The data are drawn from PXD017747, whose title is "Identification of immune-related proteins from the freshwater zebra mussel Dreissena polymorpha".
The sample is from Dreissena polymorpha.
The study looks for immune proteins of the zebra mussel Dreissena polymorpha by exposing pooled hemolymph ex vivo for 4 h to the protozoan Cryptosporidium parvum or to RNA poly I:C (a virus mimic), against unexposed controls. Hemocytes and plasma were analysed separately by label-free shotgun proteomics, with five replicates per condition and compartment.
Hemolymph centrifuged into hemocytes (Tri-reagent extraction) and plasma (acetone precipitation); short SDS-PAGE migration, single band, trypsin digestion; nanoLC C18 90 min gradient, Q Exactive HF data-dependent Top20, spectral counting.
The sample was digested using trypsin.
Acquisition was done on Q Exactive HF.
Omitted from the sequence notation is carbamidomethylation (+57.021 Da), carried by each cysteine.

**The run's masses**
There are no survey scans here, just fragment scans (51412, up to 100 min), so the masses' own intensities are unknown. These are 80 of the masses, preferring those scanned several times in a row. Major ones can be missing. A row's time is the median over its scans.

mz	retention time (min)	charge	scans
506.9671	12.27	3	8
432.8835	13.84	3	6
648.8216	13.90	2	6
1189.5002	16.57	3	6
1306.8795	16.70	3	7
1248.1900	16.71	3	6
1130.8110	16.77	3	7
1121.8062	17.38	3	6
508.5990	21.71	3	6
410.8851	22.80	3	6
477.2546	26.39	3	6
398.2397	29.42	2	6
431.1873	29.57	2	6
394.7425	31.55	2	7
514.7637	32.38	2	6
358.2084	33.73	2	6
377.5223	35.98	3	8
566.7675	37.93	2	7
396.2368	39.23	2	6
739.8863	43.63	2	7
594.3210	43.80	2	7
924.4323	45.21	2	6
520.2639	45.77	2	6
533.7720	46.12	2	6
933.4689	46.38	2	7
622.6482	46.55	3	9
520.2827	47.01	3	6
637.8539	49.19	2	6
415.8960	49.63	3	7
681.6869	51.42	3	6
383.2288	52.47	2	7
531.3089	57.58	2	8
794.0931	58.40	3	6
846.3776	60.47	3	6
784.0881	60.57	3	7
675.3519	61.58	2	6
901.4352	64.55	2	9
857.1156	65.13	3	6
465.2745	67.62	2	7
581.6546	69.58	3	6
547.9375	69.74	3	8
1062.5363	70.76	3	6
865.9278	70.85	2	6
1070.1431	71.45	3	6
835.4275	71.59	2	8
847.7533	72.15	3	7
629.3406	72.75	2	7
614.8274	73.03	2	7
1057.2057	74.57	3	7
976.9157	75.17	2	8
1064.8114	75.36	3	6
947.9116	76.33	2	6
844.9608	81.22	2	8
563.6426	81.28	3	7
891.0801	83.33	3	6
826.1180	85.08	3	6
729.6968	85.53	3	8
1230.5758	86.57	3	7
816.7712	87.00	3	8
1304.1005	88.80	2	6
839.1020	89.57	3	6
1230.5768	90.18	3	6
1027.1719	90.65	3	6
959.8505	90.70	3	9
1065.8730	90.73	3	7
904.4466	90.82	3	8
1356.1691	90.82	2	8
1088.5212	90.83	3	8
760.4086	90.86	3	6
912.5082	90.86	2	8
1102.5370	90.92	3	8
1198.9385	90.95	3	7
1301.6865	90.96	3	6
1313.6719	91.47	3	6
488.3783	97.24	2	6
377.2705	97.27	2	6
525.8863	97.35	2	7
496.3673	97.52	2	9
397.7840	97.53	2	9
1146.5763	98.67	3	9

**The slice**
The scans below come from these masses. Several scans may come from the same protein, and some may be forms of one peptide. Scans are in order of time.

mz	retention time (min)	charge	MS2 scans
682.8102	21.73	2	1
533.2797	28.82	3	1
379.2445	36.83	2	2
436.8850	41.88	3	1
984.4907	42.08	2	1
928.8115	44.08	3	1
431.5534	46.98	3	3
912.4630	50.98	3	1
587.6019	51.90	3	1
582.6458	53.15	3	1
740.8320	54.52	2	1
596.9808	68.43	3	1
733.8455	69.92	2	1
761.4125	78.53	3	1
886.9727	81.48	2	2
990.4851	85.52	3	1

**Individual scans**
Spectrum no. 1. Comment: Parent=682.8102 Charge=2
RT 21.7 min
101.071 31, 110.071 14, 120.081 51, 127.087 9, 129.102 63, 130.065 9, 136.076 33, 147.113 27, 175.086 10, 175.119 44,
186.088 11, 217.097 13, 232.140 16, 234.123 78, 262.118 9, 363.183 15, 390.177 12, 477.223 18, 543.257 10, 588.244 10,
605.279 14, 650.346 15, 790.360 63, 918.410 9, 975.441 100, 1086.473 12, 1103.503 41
Fragment annotation:
  175.119 y1 +R
  232.140 y2 +G
  363.183 y3 +M
  477.223 y4 +N
  605.279 y5 +Q
  790.360 y7 +GQ
  918.410 y8 +Q
  975.441 y9 +G
  1103.503 y10 +Q
  262.118 b2 +NF
  390.177 b3 +Q
  1086.473 y10-NH3
  234.123 a2
  186.088 int. QG
  101.071 imm Q
  120.081 imm F
Putative peptide: NFQGQGQQNMGR, almost certain
Source protein: B30.2/SPRY domain-containing protein (DPMN_032399, A0A9D4RHX6)

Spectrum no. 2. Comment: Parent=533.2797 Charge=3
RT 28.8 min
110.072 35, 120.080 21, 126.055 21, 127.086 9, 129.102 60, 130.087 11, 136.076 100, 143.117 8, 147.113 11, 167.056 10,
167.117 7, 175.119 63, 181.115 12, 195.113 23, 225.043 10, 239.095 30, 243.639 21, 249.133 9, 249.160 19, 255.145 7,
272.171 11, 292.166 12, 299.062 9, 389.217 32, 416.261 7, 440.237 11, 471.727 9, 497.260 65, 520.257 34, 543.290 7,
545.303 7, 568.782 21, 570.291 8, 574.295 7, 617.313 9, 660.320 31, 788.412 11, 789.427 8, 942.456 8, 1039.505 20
Fragment annotation:
  175.119 y1 +R
  440.237 y4 +GAH
  497.260 y5 +G
  249.133 y5++
  660.320 y6 +Y
  942.456 y9 +PGQ
  471.727 y9++
  1039.505 y10 +P
  520.257 y10++
  568.782 y11++ +P
  617.313 y12++ +P
  143.117 a2
  167.117 int. PP-CO
  195.113 int. PP
  292.166 int. PPP
  389.217 int. PPPP
  543.290 int. PPPPPG
  574.295 int. PPPPGQ
  110.072 imm H
  136.076 imm Y
Putative peptide: VAPPPPPPGQYGGAHR, almost certain
Source protein: B30.2/SPRY domain-containing protein (DPMN_032399, A0A9D4RHX6)

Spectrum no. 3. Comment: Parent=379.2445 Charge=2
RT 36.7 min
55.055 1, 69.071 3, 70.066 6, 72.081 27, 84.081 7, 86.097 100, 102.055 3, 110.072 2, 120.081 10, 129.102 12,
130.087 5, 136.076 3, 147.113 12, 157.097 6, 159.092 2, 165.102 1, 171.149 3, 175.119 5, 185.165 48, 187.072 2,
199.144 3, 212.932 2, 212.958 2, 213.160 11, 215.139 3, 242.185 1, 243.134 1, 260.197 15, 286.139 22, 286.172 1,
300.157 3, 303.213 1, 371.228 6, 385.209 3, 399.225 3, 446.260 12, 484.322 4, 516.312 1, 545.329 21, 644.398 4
Fragment annotation:
  147.113 y1 +K
  260.197 y2 +I
  446.260 y4 +GE
  545.329 y5 +V
  644.398 y6 +V
  213.160 b2 +IV
  129.102 y1-H2O
  130.087 y1-NH3
  242.185 y2-H2O
  371.228 y3-H2O
  185.165 a2
  157.097 int. VG
  171.149 int. VV-CO
  187.072 int. GE
  199.144 int. VV
  215.139 int. EI-CO
  243.134 int. EI
  286.139 int. VGE
  300.157 int. GEI
  385.209 int. VVGE
  399.225 int. VGEI
  72.081 imm V
  84.081 imm K-NH3
  86.097 imm L/I
  102.055 imm E
Putative peptide: IVVGEIK, highly likely
Source protein: Uncharacterized protein (DPMN_117771, A0A9D4JPL9)

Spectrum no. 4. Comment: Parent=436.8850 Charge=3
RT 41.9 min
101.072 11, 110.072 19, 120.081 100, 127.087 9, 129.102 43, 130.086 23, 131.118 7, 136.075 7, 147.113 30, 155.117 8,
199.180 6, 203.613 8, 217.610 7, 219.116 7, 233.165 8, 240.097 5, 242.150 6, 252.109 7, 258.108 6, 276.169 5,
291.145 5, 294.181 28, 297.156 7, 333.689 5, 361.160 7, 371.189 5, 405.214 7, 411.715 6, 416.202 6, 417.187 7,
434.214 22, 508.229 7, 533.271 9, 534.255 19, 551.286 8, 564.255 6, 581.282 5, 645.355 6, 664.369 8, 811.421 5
Fragment annotation:
  147.113 y1 +K
  294.181 y2 +F
  551.286 y4 +QE
  664.369 y5 +I
  811.421 y6 +F
  361.160 b3 +M(+15.99)VN
  508.229 b8++
  129.102 y1-H2O
  130.086 y1-NH3
  276.169 y2-H2O
  405.214 y3-H2O
  533.271 y4-H2O
  534.255 y4-NH3
  297.156 b3-CH4SO
  434.214 b4-CH4SO
  581.282 b5-CH4SO
  219.116 a2
  240.097 int. QE-H2O
  242.150 int. IQ
  252.109 int. NH
  258.108 int. QE
  101.072 imm Q
  110.072 imm H
  120.081 imm F
Putative peptide: M(+15.99)VNHFIQEFK, almost certain
Source protein: Heat shock protein 70 (DPMN_076441, A0A9D3YM93)

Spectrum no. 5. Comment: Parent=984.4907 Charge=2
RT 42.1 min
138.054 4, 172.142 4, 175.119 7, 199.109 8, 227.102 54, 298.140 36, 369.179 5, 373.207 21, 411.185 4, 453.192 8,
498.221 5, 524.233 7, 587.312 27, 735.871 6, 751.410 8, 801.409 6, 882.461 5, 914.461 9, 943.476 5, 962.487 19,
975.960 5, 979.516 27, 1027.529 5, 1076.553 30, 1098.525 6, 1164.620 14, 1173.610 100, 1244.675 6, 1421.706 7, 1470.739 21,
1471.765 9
Fragment annotation:
  373.207 y3 +PEK
  882.461 y8
  979.516 y9 +P
  1076.553 y10 +P
  1173.610 y11 +P
  587.312 y11++
  1244.675 y12 +A
  1470.739 y14 +PE
  735.871 y14++
  369.179 b4
  498.221 b5 +E
  962.487 y9-NH3
  975.960 p-NH3++
  199.109 int. EP-CO
  227.102 int. EP
  298.140 int. AEP
  411.185 int. PPSE
  524.233 int. PEPEA
Putative peptide: AAEPEPEAPPPPSEPVPEK, highly likely
Source protein: Tr-type G domain-containing protein (DPMN_181602, A0A9D4DE13)

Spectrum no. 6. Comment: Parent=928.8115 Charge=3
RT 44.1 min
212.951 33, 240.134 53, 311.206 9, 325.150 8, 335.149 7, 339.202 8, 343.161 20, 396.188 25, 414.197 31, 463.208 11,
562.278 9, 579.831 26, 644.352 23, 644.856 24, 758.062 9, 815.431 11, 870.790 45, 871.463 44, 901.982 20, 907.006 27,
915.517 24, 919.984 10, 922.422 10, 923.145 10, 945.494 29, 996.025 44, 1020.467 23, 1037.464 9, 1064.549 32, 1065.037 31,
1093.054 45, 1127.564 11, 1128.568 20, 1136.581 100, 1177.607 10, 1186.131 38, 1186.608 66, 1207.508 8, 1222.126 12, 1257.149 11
Fragment annotation:
  915.517 y8
  579.831 y10++ +SR
  644.352 y11++ +E
  901.982 y16++
  945.494 y17++ +S
  996.025 y18++ +T
  1064.549 y19++ +H
  1093.054 y20++ +G
  1136.581 y21++ +S
  1186.131 y22++ +V
  1257.149 y24++ +AA
  870.790 y25+++ +P
  343.161 b4
  414.197 b5 +A
  1127.564 y21-H2O++
  1177.607 y22-NH3++
  325.150 b4-H2O
  396.188 b5-H2O
  923.145 p-NH3+++
  240.134 int. PAA
  339.202 int. PAAV
  644.856 y11++ M+1
Putative peptide: SSPAAVSGHTSSLTVDESRPSTTIQIR, highly likely
Source protein: Uncharacterized protein (DPMN_011343, A0A9D4S2E2)

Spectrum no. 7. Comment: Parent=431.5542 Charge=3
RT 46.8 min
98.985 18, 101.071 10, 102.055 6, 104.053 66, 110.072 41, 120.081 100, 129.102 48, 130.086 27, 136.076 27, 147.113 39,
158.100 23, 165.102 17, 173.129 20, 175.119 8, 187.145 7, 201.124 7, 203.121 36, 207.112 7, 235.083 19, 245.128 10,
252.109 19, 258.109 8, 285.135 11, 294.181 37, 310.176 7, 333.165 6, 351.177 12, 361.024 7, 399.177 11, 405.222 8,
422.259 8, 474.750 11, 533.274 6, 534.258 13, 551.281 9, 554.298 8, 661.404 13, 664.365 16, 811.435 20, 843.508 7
Against scan 4, the neutral mass is about 15.99 Da lighter. Recurring here: scan 4's y1, y2, y4, y5 and y6.
Fragment annotation:
  147.113 y1 +K
  294.181 y2 +F
  551.281 y4 +QE
  664.365 y5 +I
  811.435 y6 +F
  474.750 y7++ +H
  129.102 y1-H2O
  130.086 y1-NH3
  533.274 y4-H2O
  534.258 y4-NH3
  203.121 a2
  252.109 int. NH
  258.109 int. QE
  285.135 int. HF
  351.177 int. VNH
  399.177 int. NHF
  101.071 imm Q
  102.055 imm E
  104.053 imm M
  110.072 imm H
  120.081 imm F
Putative peptide: MVNHFIQEFK, almost certain
Source protein: Heat shock protein 70 (DPMN_076441, A0A9D3YM93)

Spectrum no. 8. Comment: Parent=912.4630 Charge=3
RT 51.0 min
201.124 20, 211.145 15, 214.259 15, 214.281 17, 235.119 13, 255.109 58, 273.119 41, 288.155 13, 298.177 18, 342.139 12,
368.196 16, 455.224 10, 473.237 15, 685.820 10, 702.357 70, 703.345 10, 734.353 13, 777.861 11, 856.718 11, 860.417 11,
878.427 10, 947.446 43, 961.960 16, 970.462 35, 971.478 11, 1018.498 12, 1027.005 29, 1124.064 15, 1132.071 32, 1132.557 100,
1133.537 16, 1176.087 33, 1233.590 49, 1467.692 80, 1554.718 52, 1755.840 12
Fragment annotation:
  702.357 y7
  860.417 y9 +GT
  947.446 y10 +S
  1132.557 y12 +GQ
  1233.590 y13 +T
  685.820 y14++ +H
  1467.692 y15 +P
  734.353 y15++
  1554.718 y16 +S
  777.861 y16++
  970.462 y20++
  1027.005 y21++ +I
  1132.071 y23++ +PL
  273.119 b3 +GQS
  473.237 b5 +IS
  961.960 y20-NH3++
  1018.498 y21-NH3++
  255.109 b3-H2O
  368.196 b4-H2O
  455.224 b5-H2O
  201.124 int. SI
  211.145 int. PL
  235.119 int. PH
  288.155 int. SIS
  298.177 int. ISP
Putative peptide: GQSISPLIGQSISPHTGQSGTPASSQGR, highly likely
Source protein: Uncharacterized protein (DPMN_011343, A0A9D4S2E2)

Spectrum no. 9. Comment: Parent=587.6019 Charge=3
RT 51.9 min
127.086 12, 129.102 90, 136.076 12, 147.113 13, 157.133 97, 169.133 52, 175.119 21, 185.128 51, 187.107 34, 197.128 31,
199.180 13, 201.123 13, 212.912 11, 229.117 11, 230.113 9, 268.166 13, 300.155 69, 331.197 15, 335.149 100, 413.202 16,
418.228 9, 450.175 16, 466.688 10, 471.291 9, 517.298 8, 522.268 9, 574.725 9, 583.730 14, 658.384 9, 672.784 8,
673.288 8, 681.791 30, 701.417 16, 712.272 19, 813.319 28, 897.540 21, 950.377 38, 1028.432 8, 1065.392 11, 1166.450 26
Fragment annotation:
  175.119 y1 +R
  335.149 y2 +C
  450.175 y3 +D
  712.272 y5 +FD
  813.319 y6 +T
  950.377 y7 +H
  1166.450 y9 +TD
  583.730 y9++
  681.791 y11++ +PV
  185.128 b2 +AL
  300.155 b3 +D
  466.688 y7-H2O++
  574.725 y9-H2O++
  672.784 y11-H2O++
  157.133 a2
  169.133 int. VP-CO
  197.128 int. VP
  201.123 int. VT
  229.117 int. LD
  413.202 int. PVTD
  673.288 y11-H2O++ M+1
Putative peptide: ALDVPVTDHTFDDCR, almost certain
Source protein: EF-hand domain-containing protein (DPMN_179722, A0A9D4IML2)
Looks chimeric with: KFPVAIVGVDK, charge 2, m/z 586.86; its peaks: y1 147.113, y4 418.228, y5 517.298, y7 701.417, y9 897.540

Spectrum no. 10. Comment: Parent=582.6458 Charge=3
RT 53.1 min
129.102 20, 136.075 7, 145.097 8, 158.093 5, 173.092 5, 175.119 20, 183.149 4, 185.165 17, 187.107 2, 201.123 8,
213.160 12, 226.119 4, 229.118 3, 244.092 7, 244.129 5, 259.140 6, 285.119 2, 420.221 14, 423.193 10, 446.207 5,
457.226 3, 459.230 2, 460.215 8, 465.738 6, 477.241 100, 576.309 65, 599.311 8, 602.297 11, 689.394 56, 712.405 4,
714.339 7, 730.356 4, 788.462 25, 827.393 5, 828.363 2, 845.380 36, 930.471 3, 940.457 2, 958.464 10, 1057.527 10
Fragment annotation:
  175.119 y1 +R
  420.221 y4 +GST
  477.241 y5 +G
  576.309 y6 +V
  689.394 y7 +L
  788.462 y8 +V
  446.207 b4
  602.297 b6 +GV
  730.356 b7 +Q
  845.380 b8 +D
  423.193 b8++
  958.464 b9 +I
  1057.527 b10 +V
  158.093 y1-NH3
  259.140 y2-NH3
  459.230 y5-H2O
  460.215 y5-NH3
  828.363 b8-NH3
  940.457 b9-H2O
  930.471 a9
  185.165 int. IV-CO
  201.123 int. DI-CO
  213.160 int. IV
  229.118 int. DI
  244.092 int. QD
  244.129 int. DK
Putative peptide: MDKAGVQDIVLVGGSTR, almost certain
Source protein: Heat shock protein 70 (DPMN_076441, A0A9D3YM93)

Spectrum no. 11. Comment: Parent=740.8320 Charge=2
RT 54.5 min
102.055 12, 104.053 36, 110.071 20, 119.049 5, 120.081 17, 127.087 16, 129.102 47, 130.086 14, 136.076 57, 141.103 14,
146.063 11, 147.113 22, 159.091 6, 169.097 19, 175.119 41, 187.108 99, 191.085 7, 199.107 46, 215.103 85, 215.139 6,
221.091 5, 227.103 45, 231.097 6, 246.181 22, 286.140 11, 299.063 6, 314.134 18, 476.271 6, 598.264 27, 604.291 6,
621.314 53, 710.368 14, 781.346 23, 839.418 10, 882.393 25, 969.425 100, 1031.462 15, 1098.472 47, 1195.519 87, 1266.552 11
Fragment annotation:
  175.119 y1 +R
  621.314 y4 +PWY
  781.346 y5 +C
  882.393 y6 +T
  969.425 y7 +S
  1098.472 y8 +E
  1195.519 y9 +P
  598.264 y9++
  1266.552 y10 +A
  215.103 b2 +DV
  286.140 b3 +A
  604.291 y4-NH3
  187.108 a2
  141.103 int. AP-CO
  169.097 int. AP
  199.107 int. PE-CO
  227.103 int. PE
  314.134 int. PES
  102.055 imm E
  136.076 imm Y
  159.091 imm W
Putative peptide: DVAPESTCPWYR, almost certain
Source protein: Tr-type G domain-containing protein (DPMN_181602, A0A9D4DE13)

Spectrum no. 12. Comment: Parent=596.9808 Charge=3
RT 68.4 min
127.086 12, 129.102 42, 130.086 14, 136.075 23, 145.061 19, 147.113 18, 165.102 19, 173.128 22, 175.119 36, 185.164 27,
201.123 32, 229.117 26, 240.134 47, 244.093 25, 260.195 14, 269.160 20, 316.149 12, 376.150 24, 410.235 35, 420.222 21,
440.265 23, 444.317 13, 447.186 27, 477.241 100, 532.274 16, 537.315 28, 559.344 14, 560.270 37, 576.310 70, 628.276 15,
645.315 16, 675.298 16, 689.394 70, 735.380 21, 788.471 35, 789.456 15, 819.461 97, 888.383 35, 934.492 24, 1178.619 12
Relative to scan 10, this peptide measures about 43.01 Da heavier. The peaks in common include that scan's y1, y4, y5, y6, y7 and y8. Shifted by that mass: scan 10's b6 to 645.315, b8 to 888.383.
Fragment annotation:
  175.119 y1 +R
  420.222 y4 +GST
  477.241 y5 +G
  576.310 y6 +V
  689.394 y7 +L
  788.471 y8 +V
  645.315 b6
  888.383 b8 +QD
  628.276 b6-NH3
Putative peptide: MDK(+43.01)AGVQDIVLVGGSTR, more likely than not / (+43.01)-MDKAGVQDIVLVGGSTR, less likely
Source protein: Heat shock protein 70 (DPMN_076441, A0A9D3YM93)

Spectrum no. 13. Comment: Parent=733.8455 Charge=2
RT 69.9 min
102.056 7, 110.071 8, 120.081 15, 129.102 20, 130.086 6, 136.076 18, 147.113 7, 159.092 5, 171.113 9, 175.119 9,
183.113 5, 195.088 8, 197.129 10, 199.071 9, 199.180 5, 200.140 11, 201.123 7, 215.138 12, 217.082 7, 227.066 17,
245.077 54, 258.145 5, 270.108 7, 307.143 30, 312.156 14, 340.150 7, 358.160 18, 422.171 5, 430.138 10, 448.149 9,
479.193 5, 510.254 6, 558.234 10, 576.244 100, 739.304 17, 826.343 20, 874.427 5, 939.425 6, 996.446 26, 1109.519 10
Fragment annotation: no assignments
Putative peptide: unassigned

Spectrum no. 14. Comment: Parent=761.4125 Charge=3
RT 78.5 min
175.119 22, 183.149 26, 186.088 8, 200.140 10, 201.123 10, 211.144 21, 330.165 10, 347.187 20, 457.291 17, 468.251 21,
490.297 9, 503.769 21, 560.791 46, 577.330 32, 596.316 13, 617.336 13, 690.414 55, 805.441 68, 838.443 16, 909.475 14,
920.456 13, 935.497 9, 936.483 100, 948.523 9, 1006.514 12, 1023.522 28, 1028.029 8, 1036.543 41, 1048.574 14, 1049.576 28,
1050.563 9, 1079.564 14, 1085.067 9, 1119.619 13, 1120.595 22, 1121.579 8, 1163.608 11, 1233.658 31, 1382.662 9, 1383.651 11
Fragment annotation:
  175.119 y1 +R
  490.297 y4 +TIT
  577.330 y5 +S
  690.414 y6 +L
  805.441 y7 +D
  936.483 y8 +M
  1163.608 y10 +NI
  1036.543 y18++
  1085.067 y19++ +P
  211.144 b2 +IP
  1048.574 b9
  1119.619 b10 +A
  1233.658 b11 +N
  617.336 b11++
  1028.029 y18-NH3++
  183.149 a2
  186.088 int. AN
  201.123 int. LS
  596.316 int. PLRND
Putative peptide: IPPLRNDIEANIMDLSTITR, highly likely / IPPLRNDEIANIMDLSTITR, less likely
Source protein: Uncharacterized protein (DPMN_117771, A0A9D4JPL9)

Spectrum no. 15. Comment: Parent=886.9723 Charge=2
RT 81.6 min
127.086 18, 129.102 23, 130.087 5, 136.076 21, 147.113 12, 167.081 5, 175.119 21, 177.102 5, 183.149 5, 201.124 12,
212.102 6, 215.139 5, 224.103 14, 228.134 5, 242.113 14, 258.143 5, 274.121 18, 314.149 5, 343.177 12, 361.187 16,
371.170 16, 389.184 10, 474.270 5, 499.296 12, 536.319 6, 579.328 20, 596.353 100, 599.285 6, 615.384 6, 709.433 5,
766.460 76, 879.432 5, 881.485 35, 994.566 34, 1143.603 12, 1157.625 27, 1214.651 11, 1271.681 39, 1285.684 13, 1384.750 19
Fragment annotation:
  175.119 y1 +R
  499.296 y4 +PIN
  596.353 y5 +P
  709.433 y6 +L
  766.460 y7 +G
  881.485 y8 +D
  994.566 y9 +L
  1157.625 y10 +Y
  579.328 y10++
  1271.681 y11 +N
  1384.750 y12 +I
  242.113 b3 +GPS
  389.184 b4 +F
  224.103 b3-H2O
  371.170 b4-H2O
  599.285 b6-NH3
  127.086 a2
  361.187 a4
  228.134 int. IN
  136.076 imm Y
Putative peptide: GPSFINYLDGLPPINR, almost certain
Source protein: Tr-type G domain-containing protein (DPMN_181602, A0A9D4DE13)

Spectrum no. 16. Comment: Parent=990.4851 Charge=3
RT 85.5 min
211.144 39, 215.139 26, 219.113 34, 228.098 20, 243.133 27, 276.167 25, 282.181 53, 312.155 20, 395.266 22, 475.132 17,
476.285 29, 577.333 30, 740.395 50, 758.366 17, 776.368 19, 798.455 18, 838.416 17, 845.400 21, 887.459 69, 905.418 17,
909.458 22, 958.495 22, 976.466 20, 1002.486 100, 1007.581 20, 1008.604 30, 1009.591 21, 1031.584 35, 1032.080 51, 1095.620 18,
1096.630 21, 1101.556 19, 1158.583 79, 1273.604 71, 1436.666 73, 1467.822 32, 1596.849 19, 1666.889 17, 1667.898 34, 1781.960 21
Fragment annotation:
  276.167 y2 +TR
  476.285 y4 +SI
  577.333 y5 +T
  740.395 y6 +Y
  887.459 y7 +F
  1002.486 y8 +D
  1101.556 y9 +V
  1158.583 y10 +G
  1273.604 y11 +D
  1436.666 y12 +Y
  215.139 b2 +TI
  776.368 b8
  758.366 b8-H2O
  845.400 b9-H2O
  958.495 b10-H2O
  243.133 int. IE
Putative peptide: TISSSTQASIELDSLYDGVDFYTSITR, about even / TLSSSTQASIEIDSLYDGVDFYTSITR, about even
Source protein: Heat shock protein 70 (DPMN_076441, A0A9D3YM93)

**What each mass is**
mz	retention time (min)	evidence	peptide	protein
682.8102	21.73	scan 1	NFQGQGQQNMGR	B30.2/SPRY domain-containing protein (A0A9D4RHX6)
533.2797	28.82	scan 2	VAPPPPPPGQYGGAHR	B30.2/SPRY domain-containing protein (A0A9D4RHX6)
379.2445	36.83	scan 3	IVVGEIK	Uncharacterized protein (A0A9D4JPL9)
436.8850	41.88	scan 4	M(+15.99)VNHFIQEFK	Heat shock protein 70 (A0A9D3YM93)
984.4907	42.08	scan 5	AAEPEPEAPPPPSEPVPEK	Tr-type G domain-containing protein (A0A9D4DE13)
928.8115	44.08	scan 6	SSPAAVSGHTSSLTVDESRPSTTIQIR	Uncharacterized protein (A0A9D4S2E2)
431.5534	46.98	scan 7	MVNHFIQEFK	Heat shock protein 70 (A0A9D3YM93)
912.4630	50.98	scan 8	GQSISPLIGQSISPHTGQSGTPASSQGR	Uncharacterized protein (A0A9D4S2E2)
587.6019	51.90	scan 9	ALDVPVTDHTFDDCR	EF-hand domain-containing protein (A0A9D4IML2)
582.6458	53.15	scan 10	MDKAGVQDIVLVGGSTR	Heat shock protein 70 (A0A9D3YM93)
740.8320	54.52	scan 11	DVAPESTCPWYR	Tr-type G domain-containing protein (A0A9D4DE13)
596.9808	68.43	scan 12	MDK(+43.01)AGVQDIVLVGGSTR (site uncertain)	Heat shock protein 70 (A0A9D3YM93)
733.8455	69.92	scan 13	unassigned	-
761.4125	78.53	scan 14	IPPLRNDIEANIMDLSTITR	Uncharacterized protein (A0A9D4JPL9)
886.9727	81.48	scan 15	GPSFINYLDGLPPINR	Tr-type G domain-containing protein (A0A9D4DE13)
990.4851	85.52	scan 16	TISSSTQASIELDSLYDGVDFYTSITR (I or L uncertain)	Heat shock protein 70 (A0A9D3YM93)

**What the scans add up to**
- Scans 1 and 2: 2 peptides of B30.2/SPRY domain-containing protein (DPMN_032399, A0A9D4RHX6). These scans cover residues 777-792 and 1031-1042 of its 1366 residues.
- Scans 3 and 14: 2 peptides of Uncharacterized protein (DPMN_117771, A0A9D4JPL9). These scans cover residues 86-92 and 185-204 of its 884 residues.
- Scans 4, 7, 10, 12 and 16: 3 peptides of Heat shock protein 70 (DPMN_076441, A0A9D3YM93). These scans cover residues 237-246, 273-299 and 326-342 of its 445 residues.
- Scans 5, 11 and 15: 3 peptides of Tr-type G domain-containing protein (DPMN_181602, A0A9D4DE13). These scans cover residues 60-78 and 331-358 of its 580 residues.
- Scans 6 and 8: 2 peptides of Uncharacterized protein (DPMN_011343, A0A9D4S2E2). These scans cover residues 71-98 and 313-339 of its 408 residues.